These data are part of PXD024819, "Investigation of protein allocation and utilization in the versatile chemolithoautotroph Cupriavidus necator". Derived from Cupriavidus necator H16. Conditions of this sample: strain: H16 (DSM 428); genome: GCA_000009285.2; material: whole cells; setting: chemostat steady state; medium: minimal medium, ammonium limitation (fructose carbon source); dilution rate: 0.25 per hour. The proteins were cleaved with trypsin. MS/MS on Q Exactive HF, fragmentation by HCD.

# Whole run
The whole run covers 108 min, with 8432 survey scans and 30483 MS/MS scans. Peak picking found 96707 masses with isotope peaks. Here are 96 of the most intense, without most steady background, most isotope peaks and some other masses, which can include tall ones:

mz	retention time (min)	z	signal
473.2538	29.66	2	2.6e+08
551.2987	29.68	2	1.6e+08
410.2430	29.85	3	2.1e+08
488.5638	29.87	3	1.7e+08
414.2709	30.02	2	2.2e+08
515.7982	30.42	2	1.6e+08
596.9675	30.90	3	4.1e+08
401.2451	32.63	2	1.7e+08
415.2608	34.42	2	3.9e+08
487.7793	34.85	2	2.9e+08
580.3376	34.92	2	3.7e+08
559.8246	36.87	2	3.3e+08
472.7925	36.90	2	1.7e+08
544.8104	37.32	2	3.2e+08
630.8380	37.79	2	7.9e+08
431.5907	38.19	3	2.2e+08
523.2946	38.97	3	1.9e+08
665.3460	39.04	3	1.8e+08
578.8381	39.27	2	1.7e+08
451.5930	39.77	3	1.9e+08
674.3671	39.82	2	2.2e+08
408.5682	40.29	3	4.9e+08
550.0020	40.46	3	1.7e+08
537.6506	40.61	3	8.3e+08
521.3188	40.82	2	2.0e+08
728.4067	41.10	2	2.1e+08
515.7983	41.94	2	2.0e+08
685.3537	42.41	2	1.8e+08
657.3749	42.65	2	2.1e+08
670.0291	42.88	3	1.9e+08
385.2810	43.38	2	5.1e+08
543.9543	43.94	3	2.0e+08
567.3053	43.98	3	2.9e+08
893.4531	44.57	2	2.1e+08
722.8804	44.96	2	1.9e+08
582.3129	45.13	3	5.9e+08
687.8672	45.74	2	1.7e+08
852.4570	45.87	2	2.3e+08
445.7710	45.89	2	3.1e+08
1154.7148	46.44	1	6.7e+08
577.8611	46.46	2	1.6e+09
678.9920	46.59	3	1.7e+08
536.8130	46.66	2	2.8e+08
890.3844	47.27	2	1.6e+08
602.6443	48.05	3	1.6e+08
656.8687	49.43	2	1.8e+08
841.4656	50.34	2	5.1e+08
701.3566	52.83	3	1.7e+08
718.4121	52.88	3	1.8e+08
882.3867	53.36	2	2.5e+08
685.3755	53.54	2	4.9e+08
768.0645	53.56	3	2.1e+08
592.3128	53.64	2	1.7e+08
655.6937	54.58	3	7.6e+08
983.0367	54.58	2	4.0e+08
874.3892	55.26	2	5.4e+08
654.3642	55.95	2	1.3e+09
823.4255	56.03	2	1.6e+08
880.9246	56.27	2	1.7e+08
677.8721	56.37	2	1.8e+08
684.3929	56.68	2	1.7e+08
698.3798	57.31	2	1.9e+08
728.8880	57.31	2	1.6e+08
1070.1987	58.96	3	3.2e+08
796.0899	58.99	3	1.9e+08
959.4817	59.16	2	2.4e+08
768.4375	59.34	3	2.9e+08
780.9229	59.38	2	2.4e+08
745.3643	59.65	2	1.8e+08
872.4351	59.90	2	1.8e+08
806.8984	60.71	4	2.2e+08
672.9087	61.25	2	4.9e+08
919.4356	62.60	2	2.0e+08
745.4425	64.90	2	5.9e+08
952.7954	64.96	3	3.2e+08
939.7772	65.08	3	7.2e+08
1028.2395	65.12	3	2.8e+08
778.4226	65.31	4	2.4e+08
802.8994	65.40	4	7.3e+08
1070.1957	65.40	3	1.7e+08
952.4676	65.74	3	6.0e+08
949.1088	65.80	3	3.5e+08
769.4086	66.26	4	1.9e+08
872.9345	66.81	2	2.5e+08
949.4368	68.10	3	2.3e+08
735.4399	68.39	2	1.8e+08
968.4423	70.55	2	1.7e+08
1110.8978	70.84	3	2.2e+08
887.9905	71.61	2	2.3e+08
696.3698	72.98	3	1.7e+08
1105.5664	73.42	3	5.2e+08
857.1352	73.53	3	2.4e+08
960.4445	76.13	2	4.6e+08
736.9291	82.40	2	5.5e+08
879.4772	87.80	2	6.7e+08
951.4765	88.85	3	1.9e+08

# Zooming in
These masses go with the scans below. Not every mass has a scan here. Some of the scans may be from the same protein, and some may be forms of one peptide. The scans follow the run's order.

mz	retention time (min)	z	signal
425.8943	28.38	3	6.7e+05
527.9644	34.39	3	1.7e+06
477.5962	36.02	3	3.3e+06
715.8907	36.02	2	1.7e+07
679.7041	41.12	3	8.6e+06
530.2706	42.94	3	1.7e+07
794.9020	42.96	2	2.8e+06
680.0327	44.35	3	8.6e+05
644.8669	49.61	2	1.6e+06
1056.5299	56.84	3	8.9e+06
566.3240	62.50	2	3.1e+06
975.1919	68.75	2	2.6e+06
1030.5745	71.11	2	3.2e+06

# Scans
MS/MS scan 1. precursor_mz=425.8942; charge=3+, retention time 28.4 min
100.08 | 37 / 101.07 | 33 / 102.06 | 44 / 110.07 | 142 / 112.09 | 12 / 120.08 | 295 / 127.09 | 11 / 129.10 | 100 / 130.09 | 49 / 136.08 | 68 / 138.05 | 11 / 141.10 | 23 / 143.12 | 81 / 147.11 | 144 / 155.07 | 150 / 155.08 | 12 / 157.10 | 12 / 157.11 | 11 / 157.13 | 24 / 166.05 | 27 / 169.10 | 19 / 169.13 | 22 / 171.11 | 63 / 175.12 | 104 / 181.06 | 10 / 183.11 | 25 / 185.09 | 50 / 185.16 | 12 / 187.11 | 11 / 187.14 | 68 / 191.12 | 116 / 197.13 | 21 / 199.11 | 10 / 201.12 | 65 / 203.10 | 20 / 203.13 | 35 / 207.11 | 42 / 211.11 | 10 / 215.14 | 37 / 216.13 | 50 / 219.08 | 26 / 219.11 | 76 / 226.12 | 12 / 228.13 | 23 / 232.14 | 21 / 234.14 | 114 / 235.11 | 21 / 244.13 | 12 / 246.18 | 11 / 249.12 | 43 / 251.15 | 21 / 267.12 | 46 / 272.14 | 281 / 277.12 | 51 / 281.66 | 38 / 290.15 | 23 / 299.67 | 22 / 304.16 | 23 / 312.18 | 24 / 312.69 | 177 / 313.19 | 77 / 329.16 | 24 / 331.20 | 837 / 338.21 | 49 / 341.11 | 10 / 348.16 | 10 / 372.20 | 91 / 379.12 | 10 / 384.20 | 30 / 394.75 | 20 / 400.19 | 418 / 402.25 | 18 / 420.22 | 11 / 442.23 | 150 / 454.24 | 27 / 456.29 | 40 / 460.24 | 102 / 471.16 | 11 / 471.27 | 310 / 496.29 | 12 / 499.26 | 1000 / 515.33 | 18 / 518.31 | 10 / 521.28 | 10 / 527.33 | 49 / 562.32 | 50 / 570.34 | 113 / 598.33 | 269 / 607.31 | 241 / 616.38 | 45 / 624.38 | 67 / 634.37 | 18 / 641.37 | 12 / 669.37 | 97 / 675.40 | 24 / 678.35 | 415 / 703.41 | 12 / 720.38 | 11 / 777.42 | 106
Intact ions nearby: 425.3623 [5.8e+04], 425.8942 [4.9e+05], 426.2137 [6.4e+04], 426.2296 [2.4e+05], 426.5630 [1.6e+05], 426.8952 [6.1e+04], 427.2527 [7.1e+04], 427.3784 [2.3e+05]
Matched peaks: none
Assignment: no peptide assigned

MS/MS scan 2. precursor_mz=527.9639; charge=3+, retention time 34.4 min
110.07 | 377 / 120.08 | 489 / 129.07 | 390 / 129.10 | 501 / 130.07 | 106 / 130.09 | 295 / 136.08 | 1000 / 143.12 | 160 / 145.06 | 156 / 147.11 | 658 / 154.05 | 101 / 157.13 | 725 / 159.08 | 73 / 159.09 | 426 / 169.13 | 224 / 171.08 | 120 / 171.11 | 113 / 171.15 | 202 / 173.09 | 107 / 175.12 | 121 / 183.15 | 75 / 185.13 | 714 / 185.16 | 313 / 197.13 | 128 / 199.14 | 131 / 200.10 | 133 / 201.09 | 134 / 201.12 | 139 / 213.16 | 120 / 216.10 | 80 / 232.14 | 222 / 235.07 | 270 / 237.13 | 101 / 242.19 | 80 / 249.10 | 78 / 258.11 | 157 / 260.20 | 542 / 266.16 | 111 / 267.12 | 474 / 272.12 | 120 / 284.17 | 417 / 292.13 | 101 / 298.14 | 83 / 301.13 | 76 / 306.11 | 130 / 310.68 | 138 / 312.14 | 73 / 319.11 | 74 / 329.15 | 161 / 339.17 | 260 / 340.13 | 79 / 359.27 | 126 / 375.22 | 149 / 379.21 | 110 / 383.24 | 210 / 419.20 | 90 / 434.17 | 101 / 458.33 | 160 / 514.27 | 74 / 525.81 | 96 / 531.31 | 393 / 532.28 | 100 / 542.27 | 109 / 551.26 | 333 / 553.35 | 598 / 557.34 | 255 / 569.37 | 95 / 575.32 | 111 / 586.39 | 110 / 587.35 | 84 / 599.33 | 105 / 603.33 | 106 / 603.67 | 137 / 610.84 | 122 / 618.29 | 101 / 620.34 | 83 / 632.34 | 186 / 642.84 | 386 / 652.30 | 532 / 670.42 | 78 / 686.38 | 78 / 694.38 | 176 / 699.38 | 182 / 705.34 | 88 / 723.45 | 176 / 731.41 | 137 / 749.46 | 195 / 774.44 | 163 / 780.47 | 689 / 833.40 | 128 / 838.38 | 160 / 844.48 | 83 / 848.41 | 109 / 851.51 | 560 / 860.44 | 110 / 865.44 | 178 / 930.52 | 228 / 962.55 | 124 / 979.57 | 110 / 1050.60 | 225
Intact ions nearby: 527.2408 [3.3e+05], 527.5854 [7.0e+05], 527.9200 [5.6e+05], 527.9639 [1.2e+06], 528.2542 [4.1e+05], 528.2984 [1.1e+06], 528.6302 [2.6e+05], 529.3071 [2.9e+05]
Matched peaks: 110.07 = immonium H, 129.10 = y1-H2O+, 130.09 = y1-NH3+, 147.11 = y1+, 157.13 = a2+, 185.13 = b2+, 266.16 = y2-H2O+, 284.17 = y2+, 306.11 = internal SM(+15.99)A, 383.24 = y3+, 419.20 = internal AISM(+15.99), 434.17 = internal SM(+15.99)AQ, 514.27 = b5-H2O+, 525.81 = y11++, 532.28 = b5+, 553.35 = y5+, 599.33 = y12++, 610.84 = y13-CH4SO++, 642.84 = y13++, 699.38 = y14++, 723.45 = y7+, 780.47 = y8+, 851.51 = y9+, 962.55 = y10-NH3+, 979.57 = y10+, 1050.60 = y11+
Assignment: LAISM(+15.99)AQAGGIGIVHK 0.99
From: Inosine-5'-monophosphate dehydrogenase (guaB, Q0KA41)

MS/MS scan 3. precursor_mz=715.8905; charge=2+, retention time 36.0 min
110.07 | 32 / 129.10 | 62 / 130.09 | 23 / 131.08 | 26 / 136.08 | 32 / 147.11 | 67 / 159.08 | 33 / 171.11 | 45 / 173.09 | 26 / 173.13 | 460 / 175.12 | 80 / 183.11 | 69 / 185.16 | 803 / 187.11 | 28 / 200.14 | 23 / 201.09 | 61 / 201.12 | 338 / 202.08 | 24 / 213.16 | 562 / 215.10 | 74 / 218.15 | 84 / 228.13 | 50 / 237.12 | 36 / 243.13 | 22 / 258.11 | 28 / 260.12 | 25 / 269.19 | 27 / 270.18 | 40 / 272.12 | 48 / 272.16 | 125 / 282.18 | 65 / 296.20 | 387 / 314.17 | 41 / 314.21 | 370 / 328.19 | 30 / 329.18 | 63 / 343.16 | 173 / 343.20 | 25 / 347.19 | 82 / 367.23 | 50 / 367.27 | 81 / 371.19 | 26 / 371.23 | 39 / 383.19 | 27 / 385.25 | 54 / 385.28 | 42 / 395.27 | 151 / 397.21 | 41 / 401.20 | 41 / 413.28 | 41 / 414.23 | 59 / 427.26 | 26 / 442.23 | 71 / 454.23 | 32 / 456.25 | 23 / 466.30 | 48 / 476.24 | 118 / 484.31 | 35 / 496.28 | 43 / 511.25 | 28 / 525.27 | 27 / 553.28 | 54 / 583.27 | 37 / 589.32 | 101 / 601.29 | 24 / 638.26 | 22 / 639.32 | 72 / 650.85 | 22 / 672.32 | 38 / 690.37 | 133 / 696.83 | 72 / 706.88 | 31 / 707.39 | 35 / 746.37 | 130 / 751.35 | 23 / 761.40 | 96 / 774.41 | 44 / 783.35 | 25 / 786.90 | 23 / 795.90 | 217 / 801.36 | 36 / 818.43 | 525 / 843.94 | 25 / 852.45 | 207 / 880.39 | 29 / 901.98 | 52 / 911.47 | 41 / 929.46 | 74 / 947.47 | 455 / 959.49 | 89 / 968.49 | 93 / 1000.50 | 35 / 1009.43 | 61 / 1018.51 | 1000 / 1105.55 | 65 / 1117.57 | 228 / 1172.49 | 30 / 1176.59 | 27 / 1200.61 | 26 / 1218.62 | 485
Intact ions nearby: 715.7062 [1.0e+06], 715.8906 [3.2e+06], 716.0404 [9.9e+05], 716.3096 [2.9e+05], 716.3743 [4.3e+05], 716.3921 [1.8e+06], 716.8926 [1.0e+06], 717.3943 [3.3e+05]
Matched peaks: 129.10 = y1-H2O+, 130.09 = y1-NH3+, 147.11 = y1+, 171.11 = internal VA, 173.09 = internal AT, 185.16 = a2+, 200.14 = y2-H2O+, 201.09 = internal AE, 201.12 = y2-NH3+, 213.16 = b2+, 218.15 = y2+, 243.13 = internal LE, 258.11 = internal AEG, 272.16 = internal TVA, 296.20 = b3-H2O+, 314.21 = b3+, 329.18 = y3-H2O+, 343.20 = internal GATL, 347.19 = y3+, 371.23 = internal VTVA, 385.28 = a4+, 395.27 = b4-H2O+, 401.20 = y8-NH3++, 413.28 = b4+, 466.30 = b5-H2O+, 476.24 = y4+, 484.31 = b5+, 589.32 = y5+, 690.37 = y6+, 706.88 = parent-H2O++, 707.39 = parent-H2O++ isotope, 761.40 = y7+, 818.43 = y8+, 929.46 = y9-H2O+, 947.47 = y9+, 1000.50 = y10-H2O+, 1018.51 = y10+, 1117.57 = y11+, 1200.61 = y12-H2O+, 1218.62 = y12+
Assignment: LVTVAEGATLEEAK 0.99
From: Inosine-5'-monophosphate dehydrogenase (guaB, Q0KA41)
Apparently also in the isolation window: SATYEEIC(+57.02)AEMK, charge 2, m/z 716.31; its peaks: 159.08 = b2+, 260.12 = b3+, 638.26 = y5+, 751.35 = y6+, 880.39 = y7+, 1009.43 = y8+, 1172.49 = y9+

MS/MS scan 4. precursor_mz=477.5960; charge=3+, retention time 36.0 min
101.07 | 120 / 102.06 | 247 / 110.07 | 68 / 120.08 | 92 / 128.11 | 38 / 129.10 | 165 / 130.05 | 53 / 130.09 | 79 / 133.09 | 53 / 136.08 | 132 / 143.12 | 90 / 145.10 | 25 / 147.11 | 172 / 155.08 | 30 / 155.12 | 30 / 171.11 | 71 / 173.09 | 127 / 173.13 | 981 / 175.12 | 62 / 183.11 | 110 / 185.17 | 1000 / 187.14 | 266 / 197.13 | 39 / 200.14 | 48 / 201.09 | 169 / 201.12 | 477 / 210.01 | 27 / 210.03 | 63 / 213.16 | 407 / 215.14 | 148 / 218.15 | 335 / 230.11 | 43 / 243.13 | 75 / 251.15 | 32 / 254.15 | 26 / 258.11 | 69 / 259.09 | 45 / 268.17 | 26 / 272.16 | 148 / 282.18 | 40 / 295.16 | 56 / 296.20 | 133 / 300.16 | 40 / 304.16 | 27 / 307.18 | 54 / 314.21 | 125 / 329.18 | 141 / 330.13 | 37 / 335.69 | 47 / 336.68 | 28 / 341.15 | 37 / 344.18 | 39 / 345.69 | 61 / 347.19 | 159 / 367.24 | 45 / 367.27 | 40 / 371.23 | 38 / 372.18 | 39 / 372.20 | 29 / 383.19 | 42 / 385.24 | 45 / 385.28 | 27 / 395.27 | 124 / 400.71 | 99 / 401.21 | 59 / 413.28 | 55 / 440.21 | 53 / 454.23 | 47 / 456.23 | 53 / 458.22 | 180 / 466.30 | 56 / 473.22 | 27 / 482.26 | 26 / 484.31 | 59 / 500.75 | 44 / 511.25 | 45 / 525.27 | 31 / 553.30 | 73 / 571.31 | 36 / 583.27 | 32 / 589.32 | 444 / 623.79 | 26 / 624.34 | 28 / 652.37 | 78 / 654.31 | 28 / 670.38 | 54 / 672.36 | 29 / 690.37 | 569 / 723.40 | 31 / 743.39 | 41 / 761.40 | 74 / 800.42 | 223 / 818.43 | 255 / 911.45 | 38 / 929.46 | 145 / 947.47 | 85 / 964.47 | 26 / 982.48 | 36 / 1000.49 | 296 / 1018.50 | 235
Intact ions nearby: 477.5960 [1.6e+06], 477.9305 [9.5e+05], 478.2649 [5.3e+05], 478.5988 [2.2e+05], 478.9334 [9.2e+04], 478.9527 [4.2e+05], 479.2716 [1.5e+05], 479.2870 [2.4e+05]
The same neutral mass as scan 3, at another charge and at about the same time. Recurring here: scan 3's y2+, y3+, y5+, y6+, y7+, y8+, y9+ and y10+.
Matched peaks: 102.06 = immonium E, 129.10 = y1-H2O+, 130.09 = y1-NH3+, 143.12 = internal VA-CO, 145.10 = internal AT-CO, 147.11 = y1+, 155.08 = internal AT-H2O, 171.11 = internal VA, 173.09 = internal AT, 185.17 = a2+, 187.14 = internal TL-CO, 197.13 = internal TL-H2O, 200.14 = y2-H2O+, 201.09 = internal AE, 201.12 = y2-NH3+, 213.16 = b2+, 215.14 = internal TL, 218.15 = y2+, 230.11 = internal GAT, 243.13 = internal LE, 254.15 = internal TVA-H2O, 258.11 = internal AEG, 259.09 = internal EE, 272.16 = internal TVA, 295.16 = y5++, 296.20 = b3-H2O+, 300.16 = internal VAE, 314.21 = b3+, 329.18 = y3-H2O+, 330.13 = internal EEA, 336.68 = y6-H2O++, 344.18 = internal TLE, 345.69 = y6++, 347.19 = y3+, 371.23 = internal VTVA, 372.18 = internal LEE, 372.20 = y7-H2O++, 385.28 = a4+, 395.27 = b4-H2O+, 400.71 = y8-H2O++, 401.21 = y8-NH3++, 413.28 = b4+, 458.22 = y4-H2O+, 466.30 = b5-H2O+, 473.22 = internal TLEE, 484.31 = b5+, 500.75 = y10-H2O++, 571.31 = y5-H2O+, 589.32 = y5+, 652.37 = b7-H2O+, 670.38 = b7+, 672.36 = y6-H2O+, 690.37 = y6+, 723.40 = b8-H2O+, 743.39 = y7-H2O+, 761.40 = y7+, 800.42 = y8-H2O+, 818.43 = y8+, 929.46 = y9-H2O+, 947.47 = y9+, 1000.49 = y10-H2O+, 1018.50 = y10+
Assignment: LVTVAEGATLEEAK 0.99
From: Inosine-5'-monophosphate dehydrogenase (guaB, Q0KA41)

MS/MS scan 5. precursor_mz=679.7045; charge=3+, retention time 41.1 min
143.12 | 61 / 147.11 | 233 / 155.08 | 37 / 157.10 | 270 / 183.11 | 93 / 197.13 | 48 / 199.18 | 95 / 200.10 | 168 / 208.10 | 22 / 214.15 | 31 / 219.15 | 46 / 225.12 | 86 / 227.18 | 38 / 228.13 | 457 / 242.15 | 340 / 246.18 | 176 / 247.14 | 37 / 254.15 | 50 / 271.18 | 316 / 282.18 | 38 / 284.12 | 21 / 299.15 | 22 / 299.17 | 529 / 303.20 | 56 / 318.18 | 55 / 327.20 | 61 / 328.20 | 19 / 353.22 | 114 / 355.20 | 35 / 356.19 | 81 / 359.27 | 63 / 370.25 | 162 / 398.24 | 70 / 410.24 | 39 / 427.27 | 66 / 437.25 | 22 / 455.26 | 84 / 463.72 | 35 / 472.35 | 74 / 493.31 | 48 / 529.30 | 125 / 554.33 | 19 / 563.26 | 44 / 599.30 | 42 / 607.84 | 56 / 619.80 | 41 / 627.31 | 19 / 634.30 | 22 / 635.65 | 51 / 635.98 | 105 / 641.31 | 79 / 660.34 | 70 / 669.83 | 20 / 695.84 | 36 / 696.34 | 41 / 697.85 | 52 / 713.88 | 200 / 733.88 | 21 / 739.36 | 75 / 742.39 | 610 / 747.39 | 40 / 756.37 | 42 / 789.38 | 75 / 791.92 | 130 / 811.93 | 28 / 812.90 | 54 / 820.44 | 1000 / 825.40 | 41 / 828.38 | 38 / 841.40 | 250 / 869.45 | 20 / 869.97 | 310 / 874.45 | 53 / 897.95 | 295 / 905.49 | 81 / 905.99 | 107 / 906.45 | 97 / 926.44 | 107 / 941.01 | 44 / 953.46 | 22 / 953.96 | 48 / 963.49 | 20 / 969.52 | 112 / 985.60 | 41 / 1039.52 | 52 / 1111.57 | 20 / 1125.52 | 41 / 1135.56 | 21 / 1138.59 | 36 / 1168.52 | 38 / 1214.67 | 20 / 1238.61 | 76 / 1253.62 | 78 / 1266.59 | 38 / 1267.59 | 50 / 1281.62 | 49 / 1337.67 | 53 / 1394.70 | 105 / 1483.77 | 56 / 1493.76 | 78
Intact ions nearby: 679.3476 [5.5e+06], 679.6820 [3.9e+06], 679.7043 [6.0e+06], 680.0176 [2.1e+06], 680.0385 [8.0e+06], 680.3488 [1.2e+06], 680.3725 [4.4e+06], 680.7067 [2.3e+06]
Matched peaks: 147.11 = y1+, 155.08 = internal GP, 157.10 = b2+, 199.18 = internal LL-CO, 200.10 = internal GAA, 227.18 = internal LL, 228.13 = b3+, 246.18 = y2+, 254.15 = internal VGP, 271.18 = a4+, 299.17 = b4+, 327.20 = internal AVGV, 359.27 = y3+, 370.25 = a5+, 398.24 = b5+, 427.27 = a6+, 437.25 = b6-H2O+, 455.26 = b6+, 472.35 = y4+, 493.31 = y8++, 554.33 = b7+, 607.84 = y10++, 713.88 = y12++, 733.88 = y13-NH3++, 742.39 = y13++, 791.92 = y14++, 820.44 = y15++, 869.97 = y16++, 905.49 = y17++, 905.99 = y17++ isotope, 941.01 = y18++, 969.52 = y19++, 985.60 = y8+, 1214.67 = y10+, 1483.77 = y13+
Assignment: VGAAVGVGPDNDERVELLVK 0.99
From: Inosine-5'-monophosphate dehydrogenase (guaB, Q0KA41)
Apparently also in the isolation window: LQLGFSHDVIHEMPEGVK, charge 3, m/z 679.35; its peaks: 242.15 = b2+, 303.20 = y3+, 529.30 = y5+, 660.34 = y6+, 789.38 = y7+, 926.44 = y8+, 1039.52 = y9+, 1138.59 = y10+, 1253.62 = y11+

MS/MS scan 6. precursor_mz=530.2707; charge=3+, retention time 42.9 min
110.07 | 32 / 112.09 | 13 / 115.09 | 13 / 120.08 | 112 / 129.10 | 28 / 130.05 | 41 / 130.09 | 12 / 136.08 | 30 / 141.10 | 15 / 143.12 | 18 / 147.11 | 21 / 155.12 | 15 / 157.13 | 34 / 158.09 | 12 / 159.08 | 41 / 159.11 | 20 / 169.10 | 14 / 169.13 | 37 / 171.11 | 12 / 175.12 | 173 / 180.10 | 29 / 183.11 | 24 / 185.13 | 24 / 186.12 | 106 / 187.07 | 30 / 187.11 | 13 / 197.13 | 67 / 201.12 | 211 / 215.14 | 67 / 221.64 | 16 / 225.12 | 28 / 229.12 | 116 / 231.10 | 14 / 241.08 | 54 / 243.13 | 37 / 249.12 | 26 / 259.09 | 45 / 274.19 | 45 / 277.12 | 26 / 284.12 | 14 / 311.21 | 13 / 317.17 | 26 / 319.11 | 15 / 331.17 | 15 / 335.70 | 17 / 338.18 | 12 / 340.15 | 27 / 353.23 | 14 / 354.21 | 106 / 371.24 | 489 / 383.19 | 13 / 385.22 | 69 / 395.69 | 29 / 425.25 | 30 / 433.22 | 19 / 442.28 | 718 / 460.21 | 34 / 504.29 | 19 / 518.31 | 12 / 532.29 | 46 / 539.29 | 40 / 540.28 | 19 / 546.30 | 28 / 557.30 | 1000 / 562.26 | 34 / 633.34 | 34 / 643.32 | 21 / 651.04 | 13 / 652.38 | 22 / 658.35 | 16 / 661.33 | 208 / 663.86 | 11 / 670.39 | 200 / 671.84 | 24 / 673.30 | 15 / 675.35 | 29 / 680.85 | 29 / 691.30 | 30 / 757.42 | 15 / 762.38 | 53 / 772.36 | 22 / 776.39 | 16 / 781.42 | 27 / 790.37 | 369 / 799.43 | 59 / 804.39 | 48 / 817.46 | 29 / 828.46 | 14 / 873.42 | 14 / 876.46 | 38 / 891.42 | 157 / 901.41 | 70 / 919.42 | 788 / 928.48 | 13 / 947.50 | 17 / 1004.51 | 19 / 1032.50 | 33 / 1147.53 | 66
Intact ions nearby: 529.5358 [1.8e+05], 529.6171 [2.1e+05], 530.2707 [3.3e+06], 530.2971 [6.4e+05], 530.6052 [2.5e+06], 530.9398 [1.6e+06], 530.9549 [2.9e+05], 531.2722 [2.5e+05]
Matched peaks: 112.09 = immonium R-NH3, 120.08 = immonium F, 141.10 = internal AP-CO, 158.09 = y1-NH3+, 159.08 = internal DA-CO, 169.10 = internal AP, 169.13 = internal PV-CO, 175.12 = y1+, 186.12 = y3++, 187.07 = internal DA, 197.13 = internal PV, 201.12 = a2+, 215.14 = internal EL-CO, 221.64 = y4++, 225.12 = internal EL-H2O, 229.12 = b2+, 231.10 = internal EE-CO, 241.08 = internal EE-H2O, 243.13 = internal EL, 249.12 = internal FE-CO, 259.09 = internal EE, 274.19 = y2+, 277.12 = internal FE, 284.12 = internal DAP, 331.17 = b5++, 335.70 = y6++, 353.23 = y3-H2O+, 354.21 = y3-NH3+, 371.24 = y3+, 383.19 = internal DAPV, 385.22 = b3+, 395.69 = b6++, 425.25 = y4-NH3+, 433.22 = internal RFE, 442.28 = y4+, 460.21 = b7++, 504.29 = a4+, 532.29 = b4+, 539.29 = y5-H2O+, 540.28 = y5-NH3+, 546.30 = internal LRFE, 557.30 = y5+, 562.26 = internal RFEE, 633.34 = a5+, 643.32 = b5-H2O+, 652.38 = y6-H2O+, 661.33 = b5+, 670.39 = y6+, 671.84 = y11-H2O++, 680.85 = y11++, 762.38 = a6+, 772.36 = b6-H2O+, 781.42 = y7-H2O+, 790.37 = b6+, 799.43 = y7+, 891.42 = a7+, 901.41 = b7-H2O+, 919.42 = b7+, 928.48 = y8+, 1004.51 = a8+, 1032.50 = b8+, 1147.53 = b9+
Assignment: DLRFEEELDAPVR 0.99
From: Inosine-5'-monophosphate dehydrogenase (guaB, Q0KA41)

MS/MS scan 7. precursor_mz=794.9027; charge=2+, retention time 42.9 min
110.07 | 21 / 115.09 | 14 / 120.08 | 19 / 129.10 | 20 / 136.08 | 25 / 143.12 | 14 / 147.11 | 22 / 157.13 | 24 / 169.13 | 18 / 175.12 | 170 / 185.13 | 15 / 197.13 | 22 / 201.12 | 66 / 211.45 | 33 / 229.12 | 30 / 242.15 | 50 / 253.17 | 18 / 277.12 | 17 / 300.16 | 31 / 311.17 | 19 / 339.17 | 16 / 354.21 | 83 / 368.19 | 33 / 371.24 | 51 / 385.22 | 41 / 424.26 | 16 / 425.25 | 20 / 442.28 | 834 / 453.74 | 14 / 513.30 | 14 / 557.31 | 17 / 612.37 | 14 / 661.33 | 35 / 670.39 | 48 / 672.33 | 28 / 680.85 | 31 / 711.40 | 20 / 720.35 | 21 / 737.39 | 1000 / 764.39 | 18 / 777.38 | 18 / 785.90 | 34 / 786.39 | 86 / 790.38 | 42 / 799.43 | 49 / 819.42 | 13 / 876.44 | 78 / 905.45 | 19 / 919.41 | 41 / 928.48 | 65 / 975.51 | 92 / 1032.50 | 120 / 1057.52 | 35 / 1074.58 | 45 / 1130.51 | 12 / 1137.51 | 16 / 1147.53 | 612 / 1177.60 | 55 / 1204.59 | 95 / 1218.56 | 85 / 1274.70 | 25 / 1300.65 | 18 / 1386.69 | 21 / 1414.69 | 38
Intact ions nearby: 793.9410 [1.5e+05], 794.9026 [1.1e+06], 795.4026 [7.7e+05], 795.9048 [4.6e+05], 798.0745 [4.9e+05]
Same neutral mass as scan 6, in a different charge state and at about the same time. Recurring here: that scan's y1+, y3+, y4+, y5+, y6+, y7+, y8+ and y11++.
Matched peaks: 120.08 = immonium F, 169.13 = internal PV-CO, 175.12 = y1+, 197.13 = internal PV, 201.12 = a2+, 229.12 = b2+, 277.12 = internal FE, 300.16 = internal LDA, 354.21 = y3-NH3+, 368.19 = b3-NH3+, 371.24 = y3+, 385.22 = b3+, 425.25 = y4-NH3+, 442.28 = y4+, 557.31 = y5+, 661.33 = b5+, 670.39 = y6+, 672.33 = y11-NH3++, 680.85 = y11++, 737.39 = y12++, 785.90 = parent-H2O++, 786.39 = parent-NH3++, 790.38 = b6+, 799.43 = y7+, 919.41 = b7+, 928.48 = y8+, 1032.50 = b8+, 1057.52 = y9+, 1130.51 = b9-NH3+, 1147.53 = b9+, 1204.59 = y10+, 1218.56 = b10+, 1386.69 = a12+, 1414.69 = b12+
Assignment: DLRFEEELDAPVR 0.99
From: Inosine-5'-monophosphate dehydrogenase (guaB, Q0KA41)

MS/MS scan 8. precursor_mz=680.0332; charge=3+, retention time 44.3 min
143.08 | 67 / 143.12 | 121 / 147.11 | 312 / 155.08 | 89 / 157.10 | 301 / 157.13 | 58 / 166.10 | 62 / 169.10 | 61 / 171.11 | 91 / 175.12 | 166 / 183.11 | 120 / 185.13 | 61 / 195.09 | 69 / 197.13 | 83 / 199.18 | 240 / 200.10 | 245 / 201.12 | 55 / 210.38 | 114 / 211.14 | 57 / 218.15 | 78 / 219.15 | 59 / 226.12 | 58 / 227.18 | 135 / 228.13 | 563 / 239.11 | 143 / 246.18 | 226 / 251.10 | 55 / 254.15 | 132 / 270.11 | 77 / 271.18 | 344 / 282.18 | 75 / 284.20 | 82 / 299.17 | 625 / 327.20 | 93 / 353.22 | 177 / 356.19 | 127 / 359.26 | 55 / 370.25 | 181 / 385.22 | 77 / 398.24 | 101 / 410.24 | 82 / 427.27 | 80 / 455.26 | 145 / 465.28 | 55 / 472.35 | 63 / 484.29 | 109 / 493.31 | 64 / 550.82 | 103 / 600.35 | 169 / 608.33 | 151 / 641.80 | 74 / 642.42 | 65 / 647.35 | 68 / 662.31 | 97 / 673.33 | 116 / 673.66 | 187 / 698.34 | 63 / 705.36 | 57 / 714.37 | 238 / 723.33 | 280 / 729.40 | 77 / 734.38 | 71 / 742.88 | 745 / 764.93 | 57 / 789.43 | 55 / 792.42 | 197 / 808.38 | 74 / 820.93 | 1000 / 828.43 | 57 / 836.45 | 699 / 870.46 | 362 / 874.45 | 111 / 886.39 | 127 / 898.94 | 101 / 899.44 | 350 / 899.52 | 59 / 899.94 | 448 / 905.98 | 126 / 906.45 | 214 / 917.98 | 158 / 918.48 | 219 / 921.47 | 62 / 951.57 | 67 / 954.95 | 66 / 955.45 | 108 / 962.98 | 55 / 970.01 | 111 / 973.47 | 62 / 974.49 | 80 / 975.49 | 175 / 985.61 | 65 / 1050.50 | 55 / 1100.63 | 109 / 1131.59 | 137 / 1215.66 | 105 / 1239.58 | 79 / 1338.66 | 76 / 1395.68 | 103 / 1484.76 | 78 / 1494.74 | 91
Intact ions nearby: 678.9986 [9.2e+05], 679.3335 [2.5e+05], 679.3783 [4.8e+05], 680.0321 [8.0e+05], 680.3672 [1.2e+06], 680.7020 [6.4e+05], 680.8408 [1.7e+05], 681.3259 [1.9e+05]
Against scan 5, the neutral mass is about 0.99 Da heavier. Recurring here: that scan's b5+, b6+, y1+, y2+, y3+, y4+, y8+ and y8++. Shifted by that mass, divided by the ion's charge: scan 5's y10+ to 1215.66, y10++ to 608.33, y12++ to 714.37, y13+ to 1484.76, y13++ to 742.88.
Matched peaks: 147.11 = y1+, 157.10 = b2+, 200.10 = internal GAA, 228.13 = b3+, 246.18 = y2+, 254.15 = internal VGP, 270.11 = internal GPD, 271.18 = a4+, 299.17 = b4+, 327.20 = internal AVGV, 359.26 = y3+, 370.25 = a5+, 385.22 = internal ERV, 398.24 = b5+, 427.27 = a6+, 455.26 = b6+, 472.35 = y4+, 493.31 = y8++, 550.82 = y9++, 608.33 = y10++, 714.37 = y12++, 734.38 = y13-NH3++, 742.88 = y13++, 792.42 = y14++, 820.93 = y15++, 870.46 = y16++, 905.98 = y17++, 970.01 = y19++, 985.61 = y8+, 1100.63 = y9+, 1215.66 = y10+, 1484.76 = y13+
Assignment: VGAAVGVGPDN(+0.98)DERVELLVK 0.99
From: Inosine-5'-monophosphate dehydrogenase (guaB, Q0KA41)

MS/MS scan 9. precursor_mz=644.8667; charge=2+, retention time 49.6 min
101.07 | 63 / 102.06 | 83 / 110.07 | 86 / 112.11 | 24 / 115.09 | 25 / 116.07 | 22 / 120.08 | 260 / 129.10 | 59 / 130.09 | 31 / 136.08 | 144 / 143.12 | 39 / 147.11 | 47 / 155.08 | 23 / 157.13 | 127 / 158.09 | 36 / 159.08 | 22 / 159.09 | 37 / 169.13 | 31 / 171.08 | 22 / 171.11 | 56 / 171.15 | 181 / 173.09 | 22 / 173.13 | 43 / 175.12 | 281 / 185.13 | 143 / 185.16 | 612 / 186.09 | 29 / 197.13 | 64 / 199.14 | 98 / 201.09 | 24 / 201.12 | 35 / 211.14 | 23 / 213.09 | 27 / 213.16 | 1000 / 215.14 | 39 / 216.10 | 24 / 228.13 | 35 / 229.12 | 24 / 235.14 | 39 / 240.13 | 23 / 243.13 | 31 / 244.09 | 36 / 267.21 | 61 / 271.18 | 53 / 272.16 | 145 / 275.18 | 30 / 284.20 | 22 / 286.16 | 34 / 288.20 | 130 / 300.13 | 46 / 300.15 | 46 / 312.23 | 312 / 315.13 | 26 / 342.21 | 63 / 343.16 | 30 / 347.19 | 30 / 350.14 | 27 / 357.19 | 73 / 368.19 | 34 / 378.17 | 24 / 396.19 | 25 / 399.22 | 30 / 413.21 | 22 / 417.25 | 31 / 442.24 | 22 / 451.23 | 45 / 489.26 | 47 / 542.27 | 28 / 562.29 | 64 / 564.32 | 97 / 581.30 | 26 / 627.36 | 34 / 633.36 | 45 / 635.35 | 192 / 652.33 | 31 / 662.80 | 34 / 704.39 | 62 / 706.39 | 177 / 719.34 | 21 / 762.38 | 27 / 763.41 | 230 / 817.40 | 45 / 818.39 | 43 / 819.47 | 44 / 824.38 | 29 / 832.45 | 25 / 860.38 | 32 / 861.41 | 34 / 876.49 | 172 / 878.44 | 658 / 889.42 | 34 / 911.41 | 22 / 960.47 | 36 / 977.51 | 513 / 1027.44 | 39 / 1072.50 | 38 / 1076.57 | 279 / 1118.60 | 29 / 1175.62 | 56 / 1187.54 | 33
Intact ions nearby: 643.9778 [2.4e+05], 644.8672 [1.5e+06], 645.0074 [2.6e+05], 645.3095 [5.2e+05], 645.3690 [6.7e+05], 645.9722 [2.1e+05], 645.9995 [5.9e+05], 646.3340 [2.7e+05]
Matched peaks: 101.07 = immonium Q, 102.06 = immonium E, 120.08 = immonium F, 158.09 = y1-NH3+, 171.15 = internal VV-CO, 175.12 = y1+, 185.16 = a2+, 199.14 = internal VV, 213.16 = b2+, 215.14 = internal EL-CO, 216.10 = internal N(+0.98)Q-CO, 243.13 = internal EL, 244.09 = internal N(+0.98)Q, 271.18 = y2-NH3+, 288.20 = y2+, 312.23 = b3+, 315.13 = internal N(+0.98)QA, 343.16 = internal VN(+0.98)Q, 417.25 = y3+, 489.26 = y8++, 564.32 = y4+, 635.35 = y5+, 763.41 = y6+, 861.41 = y7-NH3+, 878.44 = y7+, 977.51 = y8+, 1076.57 = y9+
Assignment: VLVVN(+0.98)QAFELR 0.99
From: Inosine-5'-monophosphate dehydrogenase (guaB, Q0KA41)

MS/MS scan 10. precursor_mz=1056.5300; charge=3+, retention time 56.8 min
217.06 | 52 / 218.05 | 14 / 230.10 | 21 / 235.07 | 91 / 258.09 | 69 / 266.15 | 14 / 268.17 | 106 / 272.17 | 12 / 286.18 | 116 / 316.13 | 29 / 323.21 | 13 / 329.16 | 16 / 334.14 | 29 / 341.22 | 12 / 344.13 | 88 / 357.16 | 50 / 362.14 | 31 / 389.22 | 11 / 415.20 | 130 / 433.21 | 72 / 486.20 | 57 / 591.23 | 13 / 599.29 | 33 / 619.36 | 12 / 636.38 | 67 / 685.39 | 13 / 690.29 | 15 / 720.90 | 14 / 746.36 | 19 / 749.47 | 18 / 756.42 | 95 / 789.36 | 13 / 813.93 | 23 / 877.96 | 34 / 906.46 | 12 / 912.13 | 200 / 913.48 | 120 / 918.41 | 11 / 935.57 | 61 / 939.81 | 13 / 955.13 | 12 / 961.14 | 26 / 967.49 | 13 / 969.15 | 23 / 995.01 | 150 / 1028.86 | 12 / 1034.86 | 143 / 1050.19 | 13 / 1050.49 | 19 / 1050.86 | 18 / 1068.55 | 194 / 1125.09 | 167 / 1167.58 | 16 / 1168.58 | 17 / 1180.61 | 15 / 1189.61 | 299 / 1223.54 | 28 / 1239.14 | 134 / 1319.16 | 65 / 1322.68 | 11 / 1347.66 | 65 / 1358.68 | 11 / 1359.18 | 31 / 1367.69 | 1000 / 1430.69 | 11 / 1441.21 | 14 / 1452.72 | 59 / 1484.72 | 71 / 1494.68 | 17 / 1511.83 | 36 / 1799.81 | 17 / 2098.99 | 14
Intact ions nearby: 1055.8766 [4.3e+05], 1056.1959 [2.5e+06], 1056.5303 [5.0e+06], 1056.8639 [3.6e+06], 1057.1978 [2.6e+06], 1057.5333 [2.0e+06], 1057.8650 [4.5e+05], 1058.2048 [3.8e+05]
Matched peaks: none
Assignment: unidentified

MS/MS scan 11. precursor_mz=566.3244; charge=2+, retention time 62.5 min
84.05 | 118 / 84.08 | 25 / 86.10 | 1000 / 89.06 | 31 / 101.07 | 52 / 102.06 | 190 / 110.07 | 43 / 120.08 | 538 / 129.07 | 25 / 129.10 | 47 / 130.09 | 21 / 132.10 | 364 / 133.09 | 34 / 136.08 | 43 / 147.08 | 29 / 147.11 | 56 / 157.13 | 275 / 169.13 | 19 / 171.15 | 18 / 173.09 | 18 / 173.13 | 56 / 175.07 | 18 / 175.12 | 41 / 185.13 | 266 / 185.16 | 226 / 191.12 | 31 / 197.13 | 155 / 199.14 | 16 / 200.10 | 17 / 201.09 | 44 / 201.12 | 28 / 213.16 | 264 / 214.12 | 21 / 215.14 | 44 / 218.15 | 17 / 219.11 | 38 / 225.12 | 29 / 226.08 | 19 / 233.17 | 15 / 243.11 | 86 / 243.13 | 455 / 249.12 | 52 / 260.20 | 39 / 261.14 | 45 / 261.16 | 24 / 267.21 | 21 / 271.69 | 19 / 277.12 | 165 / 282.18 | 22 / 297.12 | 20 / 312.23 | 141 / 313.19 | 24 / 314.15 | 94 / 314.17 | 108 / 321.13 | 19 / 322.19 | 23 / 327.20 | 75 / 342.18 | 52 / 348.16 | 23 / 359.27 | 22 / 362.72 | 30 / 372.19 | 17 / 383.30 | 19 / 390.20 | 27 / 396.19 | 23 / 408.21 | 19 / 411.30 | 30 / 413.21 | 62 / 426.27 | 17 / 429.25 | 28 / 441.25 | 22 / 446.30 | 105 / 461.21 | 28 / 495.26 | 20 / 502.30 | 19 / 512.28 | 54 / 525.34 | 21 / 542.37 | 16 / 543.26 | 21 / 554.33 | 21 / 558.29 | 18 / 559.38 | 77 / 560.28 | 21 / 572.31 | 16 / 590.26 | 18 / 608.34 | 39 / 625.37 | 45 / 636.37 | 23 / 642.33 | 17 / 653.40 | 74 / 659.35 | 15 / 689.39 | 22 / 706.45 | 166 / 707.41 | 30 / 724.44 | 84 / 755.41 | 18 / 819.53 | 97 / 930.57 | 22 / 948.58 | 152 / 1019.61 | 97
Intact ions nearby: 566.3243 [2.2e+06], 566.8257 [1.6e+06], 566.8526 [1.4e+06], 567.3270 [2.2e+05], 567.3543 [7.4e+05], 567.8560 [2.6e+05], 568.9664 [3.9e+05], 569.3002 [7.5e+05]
Matched peaks: 84.05 = immonium E-H2O, 86.10 = immonium L/I, 101.07 = immonium Q, 102.06 = immonium E, 120.08 = immonium F, 132.10 = y1+, 171.15 = internal VV-CO, 185.16 = a2+, 191.12 = internal AF-CO, 199.14 = internal VV, 200.10 = internal QA, 213.16 = b2+, 214.12 = internal VN, 219.11 = internal AF, 243.11 = internal NQ, 243.13 = y2-H2O+, 249.12 = internal FE-CO, 261.14 = y2+, 277.12 = internal FE, 312.23 = b3+, 313.19 = internal VVN, 314.15 = internal NQA, 342.18 = internal VNQ, 348.16 = internal AFE, 383.30 = a4+, 390.20 = y3-H2O+, 408.21 = y3+, 411.30 = b4+, 413.21 = internal VNQA, 426.27 = internal LVVN, 441.25 = internal VVNQ, 525.34 = b5+, 636.37 = b6-NH3+, 653.40 = b6+, 707.41 = b7-NH3+, 724.44 = b7+
Assignment: VLVVNQAFEL 0.99
From: Inosine-5'-monophosphate dehydrogenase (guaB, Q0KA41)

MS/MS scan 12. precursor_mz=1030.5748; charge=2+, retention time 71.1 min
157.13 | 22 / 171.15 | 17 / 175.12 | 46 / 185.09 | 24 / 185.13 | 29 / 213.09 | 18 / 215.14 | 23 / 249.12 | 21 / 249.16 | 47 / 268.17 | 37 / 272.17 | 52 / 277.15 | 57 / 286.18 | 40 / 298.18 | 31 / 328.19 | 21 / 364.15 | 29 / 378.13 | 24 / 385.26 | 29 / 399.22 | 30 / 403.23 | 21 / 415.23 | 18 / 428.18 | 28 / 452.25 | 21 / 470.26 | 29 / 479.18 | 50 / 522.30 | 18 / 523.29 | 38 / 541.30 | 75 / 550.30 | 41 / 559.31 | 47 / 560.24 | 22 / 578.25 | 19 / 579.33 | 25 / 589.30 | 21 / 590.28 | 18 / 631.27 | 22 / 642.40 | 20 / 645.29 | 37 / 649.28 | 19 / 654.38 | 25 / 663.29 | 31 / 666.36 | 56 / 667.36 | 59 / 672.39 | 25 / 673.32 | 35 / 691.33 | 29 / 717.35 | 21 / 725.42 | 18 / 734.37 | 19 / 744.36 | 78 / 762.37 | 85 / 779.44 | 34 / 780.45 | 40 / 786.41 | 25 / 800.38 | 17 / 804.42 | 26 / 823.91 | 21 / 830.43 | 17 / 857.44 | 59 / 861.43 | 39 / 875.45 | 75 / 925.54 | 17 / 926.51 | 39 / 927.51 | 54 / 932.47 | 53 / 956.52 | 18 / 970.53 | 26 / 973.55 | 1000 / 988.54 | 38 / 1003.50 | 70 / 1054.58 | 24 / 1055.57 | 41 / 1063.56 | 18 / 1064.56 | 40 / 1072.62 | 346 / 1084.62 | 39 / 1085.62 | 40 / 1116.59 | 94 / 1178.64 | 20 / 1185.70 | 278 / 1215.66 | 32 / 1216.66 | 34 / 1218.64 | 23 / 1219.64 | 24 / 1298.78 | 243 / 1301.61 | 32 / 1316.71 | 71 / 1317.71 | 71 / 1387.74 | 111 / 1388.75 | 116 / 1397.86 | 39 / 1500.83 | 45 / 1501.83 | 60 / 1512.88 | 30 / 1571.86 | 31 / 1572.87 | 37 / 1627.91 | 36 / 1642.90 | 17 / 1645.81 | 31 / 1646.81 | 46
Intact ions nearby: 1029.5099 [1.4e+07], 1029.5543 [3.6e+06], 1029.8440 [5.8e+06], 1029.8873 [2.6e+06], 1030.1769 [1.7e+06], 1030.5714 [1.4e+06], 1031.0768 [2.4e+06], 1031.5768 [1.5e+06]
Matched peaks: 157.13 = a2+, 175.12 = y1+, 185.13 = b2+, 215.14 = internal LT, 249.12 = internal TF, 268.17 = b3-H2O+, 272.17 = y2+, 286.18 = b3+, 328.19 = internal DVL, 364.15 = internal TFD, 378.13 = internal FDD, 385.26 = y3+, 415.23 = b4-H2O+, 479.18 = internal TFDD, 589.30 = internal PAYSAV, 642.40 = y6+, 645.29 = b6-H2O+, 663.29 = b6+, 734.37 = a7+, 744.36 = b7-H2O+, 762.37 = b7+, 857.44 = b8-H2O+, 875.45 = b8+, 956.52 = y9-NH3+, 970.53 = b9-H2O+, 973.55 = y9+, 988.54 = b9+, 1072.62 = y10+, 1185.70 = y11+, 1298.78 = y12+, 1397.86 = y13+, 1512.88 = y14+, 1627.91 = y15+
Assignment: ALTFDDVLLVPAYSAVLPR 0.99
From: Inosine-5'-monophosphate dehydrogenase (guaB, Q0KA41)

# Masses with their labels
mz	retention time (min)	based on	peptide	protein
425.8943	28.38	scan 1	unlabelled	-
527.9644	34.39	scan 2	LAISM(+15.99)AQAGGIGIVHK	guaB
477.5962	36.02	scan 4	LVTVAEGATLEEAK	guaB
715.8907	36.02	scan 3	LVTVAEGATLEEAK	guaB
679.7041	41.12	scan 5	VGAAVGVGPDNDERVELLVK	guaB
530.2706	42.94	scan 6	DLRFEEELDAPVR	guaB
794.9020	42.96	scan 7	DLRFEEELDAPVR	guaB
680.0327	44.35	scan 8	VGAAVGVGPDN(+0.98)DERVELLVK	guaB
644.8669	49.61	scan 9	VLVVN(+0.98)QAFELR	guaB
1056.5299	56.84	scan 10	unlabelled	-
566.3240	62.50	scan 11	VLVVNQAFEL	guaB
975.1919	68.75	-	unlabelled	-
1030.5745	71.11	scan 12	ALTFDDVLLVPAYSAVLPR	guaB

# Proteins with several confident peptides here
- Scans 2, 3, 4, 5, 6, 7, 8, 9, 11 and 12: 7 peptides of Inosine-5'-monophosphate dehydrogenase (guaB, Q0KA41). These scans cover residues 7-25, 56-71, 136-148, 157-170, 181-191 and 218-237 of its 487 residues.